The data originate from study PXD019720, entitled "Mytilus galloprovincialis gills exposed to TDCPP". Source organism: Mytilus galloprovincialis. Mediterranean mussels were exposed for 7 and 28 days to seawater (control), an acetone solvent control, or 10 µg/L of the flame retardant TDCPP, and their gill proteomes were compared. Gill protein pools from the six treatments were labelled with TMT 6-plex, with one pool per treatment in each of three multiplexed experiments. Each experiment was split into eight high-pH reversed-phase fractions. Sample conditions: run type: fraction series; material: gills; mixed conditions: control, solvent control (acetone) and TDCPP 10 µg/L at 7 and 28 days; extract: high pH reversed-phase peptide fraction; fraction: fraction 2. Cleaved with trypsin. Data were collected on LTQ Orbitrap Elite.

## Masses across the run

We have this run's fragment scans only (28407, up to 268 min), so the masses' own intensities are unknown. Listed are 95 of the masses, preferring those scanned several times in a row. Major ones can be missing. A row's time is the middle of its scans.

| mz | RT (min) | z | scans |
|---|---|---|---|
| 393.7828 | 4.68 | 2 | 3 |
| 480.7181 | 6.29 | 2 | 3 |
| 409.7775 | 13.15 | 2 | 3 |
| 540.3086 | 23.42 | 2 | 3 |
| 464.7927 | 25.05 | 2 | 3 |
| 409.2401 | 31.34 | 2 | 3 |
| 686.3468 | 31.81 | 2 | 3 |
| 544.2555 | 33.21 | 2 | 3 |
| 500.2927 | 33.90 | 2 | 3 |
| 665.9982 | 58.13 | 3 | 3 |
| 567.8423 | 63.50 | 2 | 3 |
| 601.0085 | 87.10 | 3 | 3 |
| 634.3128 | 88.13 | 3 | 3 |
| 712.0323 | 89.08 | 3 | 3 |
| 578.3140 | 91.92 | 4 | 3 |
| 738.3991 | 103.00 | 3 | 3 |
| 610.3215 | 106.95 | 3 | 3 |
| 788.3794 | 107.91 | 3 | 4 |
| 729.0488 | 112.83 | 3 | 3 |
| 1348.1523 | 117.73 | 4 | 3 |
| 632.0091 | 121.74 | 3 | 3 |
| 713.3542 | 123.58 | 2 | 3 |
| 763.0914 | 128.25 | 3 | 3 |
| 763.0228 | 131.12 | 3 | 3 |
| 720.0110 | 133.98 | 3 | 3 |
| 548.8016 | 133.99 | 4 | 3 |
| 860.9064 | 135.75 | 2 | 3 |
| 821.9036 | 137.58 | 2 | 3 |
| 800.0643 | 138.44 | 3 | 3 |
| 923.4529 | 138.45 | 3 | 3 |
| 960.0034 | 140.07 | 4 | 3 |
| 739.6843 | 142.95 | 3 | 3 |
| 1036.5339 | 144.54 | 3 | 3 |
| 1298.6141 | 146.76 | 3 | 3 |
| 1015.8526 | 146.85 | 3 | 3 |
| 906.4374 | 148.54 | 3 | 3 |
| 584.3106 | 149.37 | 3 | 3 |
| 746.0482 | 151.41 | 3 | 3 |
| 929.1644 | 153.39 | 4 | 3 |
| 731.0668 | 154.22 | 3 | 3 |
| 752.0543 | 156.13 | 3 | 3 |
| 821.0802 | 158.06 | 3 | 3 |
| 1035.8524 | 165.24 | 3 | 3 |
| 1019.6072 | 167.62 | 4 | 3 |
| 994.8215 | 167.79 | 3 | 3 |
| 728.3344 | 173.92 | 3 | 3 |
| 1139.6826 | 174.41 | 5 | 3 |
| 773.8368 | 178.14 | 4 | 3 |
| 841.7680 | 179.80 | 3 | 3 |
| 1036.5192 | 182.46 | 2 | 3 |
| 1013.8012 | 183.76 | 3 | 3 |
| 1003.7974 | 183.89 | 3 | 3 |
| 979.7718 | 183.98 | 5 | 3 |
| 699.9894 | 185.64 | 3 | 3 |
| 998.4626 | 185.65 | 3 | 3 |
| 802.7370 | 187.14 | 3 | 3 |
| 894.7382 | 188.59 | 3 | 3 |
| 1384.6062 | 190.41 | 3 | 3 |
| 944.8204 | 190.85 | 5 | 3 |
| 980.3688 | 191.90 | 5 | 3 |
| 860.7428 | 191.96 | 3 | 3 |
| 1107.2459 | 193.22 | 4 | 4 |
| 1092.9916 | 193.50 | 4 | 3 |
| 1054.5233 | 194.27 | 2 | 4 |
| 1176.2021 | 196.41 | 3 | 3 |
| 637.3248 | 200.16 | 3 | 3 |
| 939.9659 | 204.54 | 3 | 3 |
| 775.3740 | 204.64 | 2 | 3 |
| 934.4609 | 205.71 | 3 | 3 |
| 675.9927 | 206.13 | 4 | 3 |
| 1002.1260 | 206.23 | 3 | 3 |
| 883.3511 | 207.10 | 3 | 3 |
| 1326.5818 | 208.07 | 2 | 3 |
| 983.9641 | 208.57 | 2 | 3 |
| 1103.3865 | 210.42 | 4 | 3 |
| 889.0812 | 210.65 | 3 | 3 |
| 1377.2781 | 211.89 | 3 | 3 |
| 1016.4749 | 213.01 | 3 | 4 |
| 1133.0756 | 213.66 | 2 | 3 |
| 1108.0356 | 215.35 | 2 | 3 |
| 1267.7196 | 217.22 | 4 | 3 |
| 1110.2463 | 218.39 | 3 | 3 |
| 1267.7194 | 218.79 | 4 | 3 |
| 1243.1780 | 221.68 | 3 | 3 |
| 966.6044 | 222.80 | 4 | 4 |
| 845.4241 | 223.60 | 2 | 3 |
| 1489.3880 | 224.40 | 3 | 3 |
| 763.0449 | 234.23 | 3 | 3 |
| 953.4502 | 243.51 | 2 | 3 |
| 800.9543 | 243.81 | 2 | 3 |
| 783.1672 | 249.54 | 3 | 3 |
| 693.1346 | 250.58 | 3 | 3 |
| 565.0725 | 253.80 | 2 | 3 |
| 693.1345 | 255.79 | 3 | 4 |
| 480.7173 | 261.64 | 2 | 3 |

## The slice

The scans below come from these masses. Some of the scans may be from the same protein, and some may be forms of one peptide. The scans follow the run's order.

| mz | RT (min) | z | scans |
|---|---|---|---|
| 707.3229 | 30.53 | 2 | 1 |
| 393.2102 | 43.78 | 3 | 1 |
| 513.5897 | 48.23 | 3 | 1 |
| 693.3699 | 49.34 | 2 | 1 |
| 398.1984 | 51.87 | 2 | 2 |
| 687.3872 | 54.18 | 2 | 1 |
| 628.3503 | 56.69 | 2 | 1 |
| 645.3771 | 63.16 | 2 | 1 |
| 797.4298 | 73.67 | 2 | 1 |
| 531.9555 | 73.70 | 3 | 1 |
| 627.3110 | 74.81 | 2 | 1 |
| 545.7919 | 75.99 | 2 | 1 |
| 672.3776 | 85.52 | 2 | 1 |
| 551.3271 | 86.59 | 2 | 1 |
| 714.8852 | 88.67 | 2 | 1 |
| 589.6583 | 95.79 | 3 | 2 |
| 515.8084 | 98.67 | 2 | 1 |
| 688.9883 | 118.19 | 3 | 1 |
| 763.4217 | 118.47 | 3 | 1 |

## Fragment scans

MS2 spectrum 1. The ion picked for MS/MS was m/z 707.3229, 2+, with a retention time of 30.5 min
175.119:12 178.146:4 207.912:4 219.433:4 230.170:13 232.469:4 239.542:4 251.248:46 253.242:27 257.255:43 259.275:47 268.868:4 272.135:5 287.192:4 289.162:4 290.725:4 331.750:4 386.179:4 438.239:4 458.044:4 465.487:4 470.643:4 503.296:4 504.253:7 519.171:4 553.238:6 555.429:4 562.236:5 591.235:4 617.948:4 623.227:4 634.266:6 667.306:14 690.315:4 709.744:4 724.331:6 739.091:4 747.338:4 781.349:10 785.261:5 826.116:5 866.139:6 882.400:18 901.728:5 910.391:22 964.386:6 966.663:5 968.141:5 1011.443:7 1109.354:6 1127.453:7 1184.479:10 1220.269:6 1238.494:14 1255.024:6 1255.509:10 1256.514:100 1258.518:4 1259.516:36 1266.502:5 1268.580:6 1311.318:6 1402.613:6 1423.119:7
Proposed peptide: (tmt)-GYGC(cam)GGETNNR
How sure: 0.99
Protein: MAM domain-containing protein (MGAL_10B081877, A0A8B6DC97)
Peak assignments: 175.119 y1; 289.162 y2; 504.253 y4; 690.315 y6; 747.338 y7; 964.386 y9; 1127.453 y10; 287.192 b1; 667.306 b4; 724.331 b5; 781.349 b6; 910.391 b7; 1011.443 b8; 272.135 y2-NH3; 386.179 y3-NH3; 882.400 a7; 230.170 intact tag

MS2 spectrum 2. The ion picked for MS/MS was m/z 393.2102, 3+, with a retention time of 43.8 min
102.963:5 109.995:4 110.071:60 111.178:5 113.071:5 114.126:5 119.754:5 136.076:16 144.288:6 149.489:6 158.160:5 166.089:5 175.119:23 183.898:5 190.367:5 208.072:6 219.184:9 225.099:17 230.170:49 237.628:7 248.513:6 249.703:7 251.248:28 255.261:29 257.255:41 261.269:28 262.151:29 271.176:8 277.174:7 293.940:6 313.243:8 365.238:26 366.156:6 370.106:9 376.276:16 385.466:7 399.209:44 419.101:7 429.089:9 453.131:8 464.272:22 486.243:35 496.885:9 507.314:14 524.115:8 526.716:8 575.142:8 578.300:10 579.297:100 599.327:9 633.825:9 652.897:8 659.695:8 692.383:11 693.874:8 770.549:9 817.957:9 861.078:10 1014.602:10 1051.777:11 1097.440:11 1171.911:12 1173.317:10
Proposed peptide: (tmt)-YADLSHSR
How sure: 0.99
Protein: arginine--tRNA ligase (MGAL_10B017580, A0A8B6GWB0)
Peak assignments: 175.119 y1; 262.151 y2; 399.209 y3; 486.243 y4; 599.327 y5; 464.272 b2; 579.297 b3; 692.383 b4; 365.238 a1; 225.099 SH internal; 110.071 immonium H; 136.076 immonium Y; 230.170 intact tag

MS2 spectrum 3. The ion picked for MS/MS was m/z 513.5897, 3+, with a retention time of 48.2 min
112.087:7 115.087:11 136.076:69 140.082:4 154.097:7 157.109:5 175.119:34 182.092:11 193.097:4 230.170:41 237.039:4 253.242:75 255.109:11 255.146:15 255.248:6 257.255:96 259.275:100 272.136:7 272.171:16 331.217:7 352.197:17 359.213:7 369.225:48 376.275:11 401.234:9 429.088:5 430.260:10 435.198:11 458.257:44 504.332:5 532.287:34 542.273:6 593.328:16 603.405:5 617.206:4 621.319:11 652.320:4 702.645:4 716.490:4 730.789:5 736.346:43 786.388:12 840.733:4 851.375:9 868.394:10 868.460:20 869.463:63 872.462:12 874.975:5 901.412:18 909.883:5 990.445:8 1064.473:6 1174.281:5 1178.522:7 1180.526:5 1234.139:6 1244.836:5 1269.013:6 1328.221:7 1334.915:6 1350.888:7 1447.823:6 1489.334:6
Proposed peptide: (tmt)-GGGGYDDRYPPR
How sure: 0.99
Protein: Heterogeneous nuclear ribonucleoprotein L (MGAL_10B087621, A0A8B6DVD9)
Peak assignments: 175.119 y1; 272.171 y2; 369.225 y3; 532.287 y4; 401.234 b3; 458.257 b4; 621.319 b5; 736.346 b6; 851.375 b7; 157.109 y1-H2O; 255.146 y2-NH3; 352.197 y3-NH3; 786.388 y6-NH3; 901.412 y7-NH3; 1064.473 y8-NH3; 1178.522 y10-NH3; 990.445 b8-NH3; 430.260 a4; 593.328 a5; 435.198 DRY internal; 112.087 immonium R-NH3; 136.076 immonium Y; 230.170 intact tag

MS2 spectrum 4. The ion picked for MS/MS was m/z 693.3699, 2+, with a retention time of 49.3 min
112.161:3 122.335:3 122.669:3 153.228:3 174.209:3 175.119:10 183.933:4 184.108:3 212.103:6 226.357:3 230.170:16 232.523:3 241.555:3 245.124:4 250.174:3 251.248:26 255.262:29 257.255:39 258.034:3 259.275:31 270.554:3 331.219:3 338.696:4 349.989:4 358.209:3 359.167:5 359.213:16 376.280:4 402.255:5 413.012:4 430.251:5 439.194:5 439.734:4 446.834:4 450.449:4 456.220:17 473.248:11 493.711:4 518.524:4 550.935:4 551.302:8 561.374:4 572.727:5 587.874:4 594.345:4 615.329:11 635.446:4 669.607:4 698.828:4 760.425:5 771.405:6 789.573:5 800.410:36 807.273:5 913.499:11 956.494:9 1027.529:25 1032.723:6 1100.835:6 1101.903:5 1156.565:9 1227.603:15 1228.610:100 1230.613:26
Proposed peptide: (tmt)-EAANAGGIPNSR
How sure: 0.99
Protein: Heat shock 70 kDa protein 12B (MGAL_10B074474, A0A8B6GHH8)
Peak assignments: 175.119 y1; 473.248 y4; 771.405 y8; 956.494 y10; 1027.529 y11; 359.213 b1; 430.251 b2; 615.329 b4; 800.410 b7; 913.499 b8; 245.124 y2-NH3; 359.167 y3-NH3; 456.220 y4-NH3; 331.219 a1; 402.255 a2; 230.170 intact tag

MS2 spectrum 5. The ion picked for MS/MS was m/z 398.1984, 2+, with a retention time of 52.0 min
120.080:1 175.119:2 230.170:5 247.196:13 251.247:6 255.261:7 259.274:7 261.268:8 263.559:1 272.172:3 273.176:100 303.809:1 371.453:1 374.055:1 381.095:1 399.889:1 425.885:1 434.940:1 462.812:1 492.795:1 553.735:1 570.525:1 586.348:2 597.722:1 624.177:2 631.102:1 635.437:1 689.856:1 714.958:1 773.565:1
Proposed peptide: no peptide assigned

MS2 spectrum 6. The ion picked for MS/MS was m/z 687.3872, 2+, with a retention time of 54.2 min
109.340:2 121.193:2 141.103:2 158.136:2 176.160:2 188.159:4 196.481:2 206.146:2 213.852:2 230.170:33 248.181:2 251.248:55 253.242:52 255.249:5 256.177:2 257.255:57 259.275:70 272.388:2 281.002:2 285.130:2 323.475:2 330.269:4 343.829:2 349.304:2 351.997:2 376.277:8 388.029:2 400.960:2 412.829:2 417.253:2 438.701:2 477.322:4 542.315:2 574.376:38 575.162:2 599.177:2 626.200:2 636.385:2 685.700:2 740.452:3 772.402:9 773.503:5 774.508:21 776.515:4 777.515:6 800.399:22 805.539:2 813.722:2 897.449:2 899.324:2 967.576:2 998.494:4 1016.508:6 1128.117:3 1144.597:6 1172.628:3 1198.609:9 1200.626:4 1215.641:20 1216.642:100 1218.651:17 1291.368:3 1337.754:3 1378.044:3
Proposed peptide: none found

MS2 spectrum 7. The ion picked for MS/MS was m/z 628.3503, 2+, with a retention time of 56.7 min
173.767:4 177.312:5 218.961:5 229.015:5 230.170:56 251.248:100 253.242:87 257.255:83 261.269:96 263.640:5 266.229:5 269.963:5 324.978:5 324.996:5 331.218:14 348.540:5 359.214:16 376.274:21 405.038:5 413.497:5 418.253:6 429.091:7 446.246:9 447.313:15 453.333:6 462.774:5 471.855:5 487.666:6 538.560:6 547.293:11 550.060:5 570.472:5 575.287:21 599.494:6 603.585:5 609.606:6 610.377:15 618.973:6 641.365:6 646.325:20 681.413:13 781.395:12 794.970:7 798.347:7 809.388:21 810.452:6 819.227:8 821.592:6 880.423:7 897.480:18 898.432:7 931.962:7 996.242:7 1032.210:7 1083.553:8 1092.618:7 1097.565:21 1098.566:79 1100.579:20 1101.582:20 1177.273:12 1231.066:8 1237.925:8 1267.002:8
Proposed peptide: (tmt)-ESEAYAK(tmt)
How sure: 0.99
Protein: ATP-binding cassette, subfamily B (MDR/TAP), member 1 (MGAL_10B000800, A0A8B6DW57)
Peak assignments: 376.274 y1; 447.313 y2; 610.377 y3; 681.413 y4; 810.452 y5; 897.480 y6; 359.214 b1; 446.246 b2; 575.287 b3; 646.325 b4; 809.388 b5; 880.423 b6; 331.218 a1; 418.253 a2; 547.293 a3; 781.395 a5; 230.170 intact tag

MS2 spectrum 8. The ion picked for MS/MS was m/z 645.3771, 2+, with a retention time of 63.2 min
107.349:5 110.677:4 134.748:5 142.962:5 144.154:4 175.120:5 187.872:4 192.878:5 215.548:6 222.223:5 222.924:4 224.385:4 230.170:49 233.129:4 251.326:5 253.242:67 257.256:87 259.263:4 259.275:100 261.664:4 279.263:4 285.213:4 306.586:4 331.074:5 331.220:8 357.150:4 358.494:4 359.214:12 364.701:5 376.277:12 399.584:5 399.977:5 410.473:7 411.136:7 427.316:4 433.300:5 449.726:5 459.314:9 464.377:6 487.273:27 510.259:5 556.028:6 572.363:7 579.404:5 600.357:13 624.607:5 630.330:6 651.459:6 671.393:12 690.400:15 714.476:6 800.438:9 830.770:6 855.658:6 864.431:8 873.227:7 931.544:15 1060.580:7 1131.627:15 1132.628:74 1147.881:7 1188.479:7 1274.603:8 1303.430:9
Proposed peptide: (tmt)-EQLAENK(tmt)
How sure: 0.75
Protein: Dystonin (MGAL_10B005240, A0A8B6H9N8), if the peptide is right
Peak assignments: 376.277 y1; 690.400 y4; 931.544 y6; 359.214 b1; 487.273 b2; 600.357 b3; 671.393 b4; 800.438 b5; 331.220 a1; 572.363 a3; 230.170 intact tag

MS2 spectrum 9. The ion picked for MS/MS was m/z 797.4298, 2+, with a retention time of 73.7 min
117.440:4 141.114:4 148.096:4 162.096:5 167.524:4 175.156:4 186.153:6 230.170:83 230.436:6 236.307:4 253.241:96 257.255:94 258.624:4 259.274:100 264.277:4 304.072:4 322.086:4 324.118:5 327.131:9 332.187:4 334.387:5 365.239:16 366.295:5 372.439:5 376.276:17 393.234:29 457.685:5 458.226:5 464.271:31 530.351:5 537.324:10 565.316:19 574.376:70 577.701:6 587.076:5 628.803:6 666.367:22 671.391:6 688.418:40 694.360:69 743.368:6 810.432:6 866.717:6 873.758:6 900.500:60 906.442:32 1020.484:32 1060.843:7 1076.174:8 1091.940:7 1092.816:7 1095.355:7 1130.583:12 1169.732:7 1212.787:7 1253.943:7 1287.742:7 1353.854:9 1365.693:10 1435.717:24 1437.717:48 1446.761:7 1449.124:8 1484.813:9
Proposed peptide: (tmt)-YATEPDNPTK(tmt)
How sure: 0.99
Protein: Large ribosomal subunit protein uL22 (MGAL_10B051120, A0A8B6EA63)
Peak assignments: 376.276 y1; 574.376 y3; 688.418 y4; 900.500 y6; 1130.583 y8; 393.234 b1; 464.271 b2; 565.316 b3; 694.360 b4; 906.442 b6; 1020.484 b7; 671.391 y4-NH3; 365.239 a1; 537.324 a3; 666.367 a4; 327.131 PDN internal; 230.170 intact tag

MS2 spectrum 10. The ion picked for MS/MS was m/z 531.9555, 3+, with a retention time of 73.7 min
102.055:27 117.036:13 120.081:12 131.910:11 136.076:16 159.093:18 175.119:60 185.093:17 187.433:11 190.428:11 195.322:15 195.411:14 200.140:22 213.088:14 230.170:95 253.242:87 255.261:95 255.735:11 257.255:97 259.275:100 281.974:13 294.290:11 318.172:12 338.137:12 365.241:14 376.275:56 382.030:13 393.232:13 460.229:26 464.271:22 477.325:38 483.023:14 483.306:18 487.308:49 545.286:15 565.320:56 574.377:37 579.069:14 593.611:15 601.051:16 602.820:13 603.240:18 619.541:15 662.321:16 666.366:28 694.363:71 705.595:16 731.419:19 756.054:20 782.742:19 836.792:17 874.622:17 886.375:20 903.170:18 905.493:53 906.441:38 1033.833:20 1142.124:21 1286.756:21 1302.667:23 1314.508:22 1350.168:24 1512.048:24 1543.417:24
Same neutral mass as scan 9, in a different charge state and at about the same time. Shared peaks include that scan's b1, b2, b3, b4, b6, y1 and y3.
Proposed peptide: (tmt)-YATEPDNPTK(tmt)
How sure: 0.99
Protein: Large ribosomal subunit protein uL22 (MGAL_10B051120, A0A8B6EA63)
Peak assignments: 376.275 y1; 477.325 y2; 574.377 y3; 393.232 b1; 464.271 b2; 565.320 b3; 694.363 b4; 906.441 b6; 365.241 a1; 666.366 a4; 102.055 immonium E; 136.076 immonium Y; 230.170 intact tag

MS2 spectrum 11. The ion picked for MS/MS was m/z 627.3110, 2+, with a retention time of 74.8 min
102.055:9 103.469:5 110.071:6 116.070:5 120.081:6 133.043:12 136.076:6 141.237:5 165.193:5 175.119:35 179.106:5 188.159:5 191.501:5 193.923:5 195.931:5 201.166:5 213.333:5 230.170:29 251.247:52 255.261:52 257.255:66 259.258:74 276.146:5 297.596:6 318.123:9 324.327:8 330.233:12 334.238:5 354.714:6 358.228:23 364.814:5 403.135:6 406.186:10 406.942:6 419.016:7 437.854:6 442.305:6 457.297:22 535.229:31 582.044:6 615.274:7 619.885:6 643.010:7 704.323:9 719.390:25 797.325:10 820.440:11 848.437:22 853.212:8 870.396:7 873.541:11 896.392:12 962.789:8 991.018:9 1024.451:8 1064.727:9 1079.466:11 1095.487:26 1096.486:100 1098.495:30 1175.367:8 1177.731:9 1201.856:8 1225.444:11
Proposed peptide: (tmt)-QVFDEAC(cam)R
How sure: 0.95
Protein: Ras-related C3 botulinum toxin substrate 1 (MGAL_10B085325, A0A8B6FSE7)
Peak assignments: 175.119 y1; 406.186 y3; 535.229 y4; 797.325 y6; 896.392 y7; 358.228 b1; 457.297 b2; 719.390 b4; 848.437 b5; 318.123 y2-NH3; 330.233 a1; 820.440 a5; 102.055 immonium E; 120.081 immonium F; 133.043 immonium C(cam); 230.170 intact tag

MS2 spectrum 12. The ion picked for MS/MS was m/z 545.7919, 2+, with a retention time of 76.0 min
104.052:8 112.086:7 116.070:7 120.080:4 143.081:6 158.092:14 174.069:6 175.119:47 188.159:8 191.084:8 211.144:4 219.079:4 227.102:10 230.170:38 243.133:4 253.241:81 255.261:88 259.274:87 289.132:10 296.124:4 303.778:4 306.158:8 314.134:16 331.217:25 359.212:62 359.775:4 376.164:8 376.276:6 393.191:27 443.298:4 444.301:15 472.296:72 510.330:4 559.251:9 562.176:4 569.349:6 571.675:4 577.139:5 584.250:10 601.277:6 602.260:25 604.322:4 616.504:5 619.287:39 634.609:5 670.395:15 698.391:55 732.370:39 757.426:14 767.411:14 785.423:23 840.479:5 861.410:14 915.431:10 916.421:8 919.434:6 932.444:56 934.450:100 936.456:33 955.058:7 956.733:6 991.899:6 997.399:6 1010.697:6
Proposed peptide: (tmt)-ELPESMR
How sure: 0.90
Protein: Uncharacterized protein (MGAL_10B070356, A0A8B6F9E0)
Peak assignments: 175.119 y1; 306.158 y2; 393.191 y3; 619.287 y5; 732.370 y6; 359.212 b1; 472.296 b2; 569.349 b3; 698.391 b4; 785.423 b5; 158.092 y1-NH3; 289.132 y2-NH3; 376.164 y3-NH3; 601.277 y5-H2O; 602.260 y5-NH3; 767.411 b5-H2O; 331.217 a1; 444.301 a2; 670.395 a4; 757.426 a5; 191.084 SM-CO internal; 211.144 LP internal; 219.079 SM internal; 227.102 PE internal; 296.124 PES-H2O internal; 314.134 PES internal; 104.052 immonium M; 112.086 immonium R-NH3; 230.170 intact tag

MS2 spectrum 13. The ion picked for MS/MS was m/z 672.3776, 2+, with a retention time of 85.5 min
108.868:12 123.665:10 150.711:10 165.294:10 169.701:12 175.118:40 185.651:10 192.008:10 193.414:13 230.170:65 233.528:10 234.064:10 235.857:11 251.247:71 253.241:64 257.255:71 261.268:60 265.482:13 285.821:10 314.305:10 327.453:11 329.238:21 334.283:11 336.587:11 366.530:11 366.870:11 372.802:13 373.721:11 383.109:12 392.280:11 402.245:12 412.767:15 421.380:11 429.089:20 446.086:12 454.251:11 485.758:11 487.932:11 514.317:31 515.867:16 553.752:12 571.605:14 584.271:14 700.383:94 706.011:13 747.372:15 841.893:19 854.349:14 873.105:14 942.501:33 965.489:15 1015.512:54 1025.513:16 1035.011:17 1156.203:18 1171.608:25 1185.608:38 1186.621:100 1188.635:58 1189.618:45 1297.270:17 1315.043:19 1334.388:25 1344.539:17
Proposed peptide: (tmt)-VANEGIENIR
How sure: 0.90
Protein: ATP-binding cassette, subfamily B (MDR/TAP), member 1 (MGAL_10B000800, A0A8B6DW57)
Peak assignments: 175.118 y1; 402.245 y3; 1015.512 y9; 329.238 b1; 514.317 b3; 700.383 b5; 942.501 b7; 230.170 intact tag

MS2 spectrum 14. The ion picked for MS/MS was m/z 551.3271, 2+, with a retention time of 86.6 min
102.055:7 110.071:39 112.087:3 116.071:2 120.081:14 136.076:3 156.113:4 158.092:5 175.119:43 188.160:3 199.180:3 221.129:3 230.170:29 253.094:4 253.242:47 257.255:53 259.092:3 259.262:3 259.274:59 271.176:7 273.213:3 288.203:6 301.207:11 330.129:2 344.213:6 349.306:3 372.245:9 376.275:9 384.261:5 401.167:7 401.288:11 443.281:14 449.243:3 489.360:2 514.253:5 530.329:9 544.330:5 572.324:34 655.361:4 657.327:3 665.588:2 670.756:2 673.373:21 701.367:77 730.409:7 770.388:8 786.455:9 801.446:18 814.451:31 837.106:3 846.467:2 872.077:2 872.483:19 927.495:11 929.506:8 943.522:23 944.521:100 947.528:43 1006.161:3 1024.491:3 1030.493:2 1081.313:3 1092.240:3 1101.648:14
Proposed peptide: (tmt)-AAAEELIR
How sure: 0.99
Protein: Receptor-interacting serine/threonine-protein kinase 1 (MGAL_10B040088, A0A8B6D6Q9)
Peak assignments: 175.119 y1; 288.203 y2; 401.288 y3; 530.329 y4; 730.409 y6; 801.446 y7; 301.207 b1; 372.245 b2; 443.281 b3; 572.324 b4; 701.367 b5; 814.451 b6; 158.092 y1-NH3; 271.176 y2-NH3; 384.261 y3-NH3; 273.213 a1; 544.330 a4; 673.373 a5; 786.455 a6; 1101.648 prec; 330.129 AEE internal; 401.167 AAEE internal; 102.055 immonium E; 112.087 immonium R-NH3; 230.170 intact tag

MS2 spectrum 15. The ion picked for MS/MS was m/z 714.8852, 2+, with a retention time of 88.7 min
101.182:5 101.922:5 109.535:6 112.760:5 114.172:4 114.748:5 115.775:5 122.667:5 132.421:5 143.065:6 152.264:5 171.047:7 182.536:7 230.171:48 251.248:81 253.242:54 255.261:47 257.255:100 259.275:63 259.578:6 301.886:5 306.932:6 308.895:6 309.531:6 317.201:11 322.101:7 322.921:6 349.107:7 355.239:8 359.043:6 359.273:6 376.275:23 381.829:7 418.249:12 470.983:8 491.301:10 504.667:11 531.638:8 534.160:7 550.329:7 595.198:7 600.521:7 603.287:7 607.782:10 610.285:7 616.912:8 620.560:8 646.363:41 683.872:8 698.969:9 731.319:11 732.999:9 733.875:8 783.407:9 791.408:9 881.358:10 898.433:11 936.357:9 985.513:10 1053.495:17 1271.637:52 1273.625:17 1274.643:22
Proposed peptide: (tmt)-STLDYEDK(tmt)
How sure: 0.99
Protein: Protocadherin Fat 4 (MGAL_10B034326, A0A8B6E396)
Peak assignments: 376.275 y1; 491.301 y2; 783.407 y4; 898.433 y5; 317.201 b1; 418.249 b2; 646.363 b4; 1053.495 b7; 791.408 b5-H2O; 230.171 intact tag

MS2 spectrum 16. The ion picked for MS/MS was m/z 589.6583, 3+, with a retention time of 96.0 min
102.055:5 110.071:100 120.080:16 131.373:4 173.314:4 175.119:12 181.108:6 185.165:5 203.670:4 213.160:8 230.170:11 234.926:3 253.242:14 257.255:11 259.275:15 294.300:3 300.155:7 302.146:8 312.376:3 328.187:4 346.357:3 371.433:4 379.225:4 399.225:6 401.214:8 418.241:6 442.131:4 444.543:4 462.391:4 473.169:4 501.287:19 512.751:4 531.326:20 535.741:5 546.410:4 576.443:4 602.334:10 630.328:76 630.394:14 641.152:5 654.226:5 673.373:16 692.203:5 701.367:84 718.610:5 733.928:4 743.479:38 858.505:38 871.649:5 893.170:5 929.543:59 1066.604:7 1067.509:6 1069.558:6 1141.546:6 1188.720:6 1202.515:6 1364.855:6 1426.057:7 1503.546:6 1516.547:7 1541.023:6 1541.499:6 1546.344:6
Proposed peptide: (tmt)-AAEEAHADLVIVGSR
How sure: 0.99
Protein: UspA domain-containing protein (MGAL_10B083683, A0A8B6GGW1)
Peak assignments: 175.119 y1; 418.241 y4; 531.326 y5; 630.394 y6; 743.479 y7; 858.505 y8; 929.543 y9; 1066.604 y10; 501.287 b3; 630.328 b4; 701.367 b5; 512.751 b8++; 302.146 y3-NH3; 401.214 y4-NH3; 602.334 a4; 673.373 a5; 185.165 LV-CO internal; 213.160 LV internal; 300.155 ADL internal; 328.187 DLV internal; 399.225 ADLV internal; 102.055 immonium E; 110.071 immonium H; 230.170 intact tag

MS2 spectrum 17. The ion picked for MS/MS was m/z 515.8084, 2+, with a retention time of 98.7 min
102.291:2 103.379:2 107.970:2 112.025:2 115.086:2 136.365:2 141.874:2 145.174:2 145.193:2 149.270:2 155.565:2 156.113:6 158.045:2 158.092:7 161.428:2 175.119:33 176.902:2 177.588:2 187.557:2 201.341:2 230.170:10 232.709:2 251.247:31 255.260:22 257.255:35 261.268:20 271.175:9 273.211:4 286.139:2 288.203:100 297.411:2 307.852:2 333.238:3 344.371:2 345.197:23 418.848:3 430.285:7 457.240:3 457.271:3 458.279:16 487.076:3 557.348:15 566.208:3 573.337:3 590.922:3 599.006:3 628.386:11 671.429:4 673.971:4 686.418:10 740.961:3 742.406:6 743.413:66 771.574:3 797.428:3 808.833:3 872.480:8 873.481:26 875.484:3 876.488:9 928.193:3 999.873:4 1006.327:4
Proposed peptide: (tmt)-DIVADIR
How sure: 0.80
Protein: Gamma-glutamyltranspeptidase / glutathione hydrolase / leukotriene-C4 hydrolase (MGAL_10B013289, A0A8B6DYN1), if the peptide is right
Peak assignments: 175.119 y1; 288.203 y2; 573.337 y5; 686.418 y6; 345.197 b1; 458.279 b2; 557.348 b3; 628.386 b4; 743.413 b5; 158.092 y1-NH3; 271.175 y2-NH3; 457.240 y4-NH3; 430.285 a2; 286.139 VAD internal; 230.170 intact tag

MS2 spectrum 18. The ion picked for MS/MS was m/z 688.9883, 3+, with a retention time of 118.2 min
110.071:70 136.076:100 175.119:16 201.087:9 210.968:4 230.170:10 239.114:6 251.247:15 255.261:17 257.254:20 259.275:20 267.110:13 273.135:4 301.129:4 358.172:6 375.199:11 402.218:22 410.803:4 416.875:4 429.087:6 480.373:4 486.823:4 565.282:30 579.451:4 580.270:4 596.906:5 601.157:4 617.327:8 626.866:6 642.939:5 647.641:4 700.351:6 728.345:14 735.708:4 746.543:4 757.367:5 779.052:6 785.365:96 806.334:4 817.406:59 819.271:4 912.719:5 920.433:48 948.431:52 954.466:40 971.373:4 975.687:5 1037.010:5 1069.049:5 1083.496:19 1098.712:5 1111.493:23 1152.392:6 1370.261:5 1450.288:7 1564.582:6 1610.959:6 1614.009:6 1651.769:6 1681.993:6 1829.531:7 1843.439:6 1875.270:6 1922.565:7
Proposed peptide: (tmt)-GDYYGYYHEAIEAER
How sure: 0.99
Protein: Uncharacterized protein (MGAL_10B070356, A0A8B6F9E0)
Peak assignments: 175.119 y1; 375.199 y3; 617.327 y5; 817.406 y7; 954.466 y8; 402.218 b2; 565.282 b3; 728.345 b4; 785.365 b5; 948.431 b6; 1111.493 b7; 358.172 y3-NH3; 700.351 a4; 757.367 a5; 920.433 a6; 1083.496 a7; 201.087 EA internal; 239.114 HE-CO internal; 267.110 HE internal; 273.135 YH-CO internal; 301.129 YH internal; 110.071 immonium H; 136.076 immonium Y; 230.170 intact tag

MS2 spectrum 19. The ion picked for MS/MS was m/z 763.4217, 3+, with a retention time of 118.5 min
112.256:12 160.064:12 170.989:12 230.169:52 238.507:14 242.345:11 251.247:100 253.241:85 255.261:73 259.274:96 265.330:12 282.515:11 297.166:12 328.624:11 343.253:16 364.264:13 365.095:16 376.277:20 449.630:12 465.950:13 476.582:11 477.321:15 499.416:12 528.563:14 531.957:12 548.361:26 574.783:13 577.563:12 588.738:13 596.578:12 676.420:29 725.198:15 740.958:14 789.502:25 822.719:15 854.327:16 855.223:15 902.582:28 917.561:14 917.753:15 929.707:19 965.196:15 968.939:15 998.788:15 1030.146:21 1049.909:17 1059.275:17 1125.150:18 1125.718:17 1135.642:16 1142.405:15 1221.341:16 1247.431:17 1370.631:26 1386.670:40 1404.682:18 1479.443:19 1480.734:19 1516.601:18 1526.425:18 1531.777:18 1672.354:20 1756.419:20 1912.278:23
Proposed peptide: (tmt)-LQEQREEEDILQATK(tmt)
How sure: 0.90
Protein: CCDC81 HU domain-containing protein (MGAL_10B040399, A0A8B6F1W6)
Peak assignments: 376.277 y1; 477.321 y2; 548.361 y3; 676.420 y4; 789.502 y5; 902.582 y6; 343.253 b1; 1386.670 b9; 230.169 intact tag

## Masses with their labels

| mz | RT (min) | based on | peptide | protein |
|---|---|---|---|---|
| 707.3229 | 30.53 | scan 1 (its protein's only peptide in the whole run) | (tmt)-GYGC(cam)GGETNNR | MAM domain-containing protein (A0A8B6DC97) (rests on one peptide) |
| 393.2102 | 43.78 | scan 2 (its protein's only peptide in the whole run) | (tmt)-YADLSHSR | arginine--tRNA ligase (A0A8B6GWB0) (rests on one peptide) |
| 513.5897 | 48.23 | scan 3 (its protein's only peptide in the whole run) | (tmt)-GGGGYDDRYPPR | Heterogeneous nuclear ribonucleoprotein L (A0A8B6DVD9) (rests on one peptide) |
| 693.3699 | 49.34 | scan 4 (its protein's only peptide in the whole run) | (tmt)-EAANAGGIPNSR | Heat shock 70 kDa protein 12B (A0A8B6GHH8) (rests on one peptide) |
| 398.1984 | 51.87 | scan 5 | unknown | - |
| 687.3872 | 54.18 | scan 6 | unknown | - |
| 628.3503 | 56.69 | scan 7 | (tmt)-ESEAYAK(tmt) | ATP-binding cassette, subfamily B (MDR/TAP), member 1 (A0A8B6DW57) |
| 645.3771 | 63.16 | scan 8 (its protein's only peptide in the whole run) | (tmt)-EQLAENK(tmt) (uncertain) | Dystonin (A0A8B6H9N8), if the peptide is right (rests on one peptide) |
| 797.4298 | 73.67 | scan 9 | (tmt)-YATEPDNPTK(tmt) | Large ribosomal subunit protein uL22 (A0A8B6EA63) |
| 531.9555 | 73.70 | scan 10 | (tmt)-YATEPDNPTK(tmt) | Large ribosomal subunit protein uL22 (A0A8B6EA63) |
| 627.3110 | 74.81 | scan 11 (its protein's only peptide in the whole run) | (tmt)-QVFDEAC(cam)R | Ras-related C3 botulinum toxin substrate 1 (A0A8B6FSE7) (rests on one peptide) |
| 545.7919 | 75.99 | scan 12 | (tmt)-ELPESMR | Uncharacterized protein (A0A8B6F9E0) |
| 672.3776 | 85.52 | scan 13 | (tmt)-VANEGIENIR | ATP-binding cassette, subfamily B (MDR/TAP), member 1 (A0A8B6DW57) |
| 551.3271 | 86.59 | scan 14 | (tmt)-AAAEELIR | Receptor-interacting serine/threonine-protein kinase 1 (A0A8B6D6Q9) |
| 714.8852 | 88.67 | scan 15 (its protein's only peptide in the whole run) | (tmt)-STLDYEDK(tmt) | Protocadherin Fat 4 (A0A8B6E396) (rests on one peptide) |
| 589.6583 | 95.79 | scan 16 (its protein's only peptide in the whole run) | (tmt)-AAEEAHADLVIVGSR | UspA domain-containing protein (A0A8B6GGW1) (rests on one peptide) |
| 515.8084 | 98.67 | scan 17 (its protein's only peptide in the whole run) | (tmt)-DIVADIR (uncertain) | Gamma-glutamyltranspeptidase / glutathione hydrolase / leukotriene-C4 hydrolase (A0A8B6DYN1), if the peptide is right (rests on one peptide) |
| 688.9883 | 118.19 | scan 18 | (tmt)-GDYYGYYHEAIEAER | Uncharacterized protein (A0A8B6F9E0) |
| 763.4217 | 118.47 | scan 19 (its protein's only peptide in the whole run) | (tmt)-LQEQREEEDILQATK(tmt) | CCDC81 HU domain-containing protein (A0A8B6F1W6) (rests on one peptide) |

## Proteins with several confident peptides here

- Scans 7 and 13: 2 peptides of ATP-binding cassette, subfamily B (MDR/TAP), member 1 (MGAL_10B000800, A0A8B6DW57). These scans cover residues 295-301 and 1405-1414 of its 1789 residues.
- Scans 12 and 18: 2 peptides of Uncharacterized protein (MGAL_10B070356, A0A8B6F9E0). These scans cover residues 170-184 and 190-196 of its 205 residues.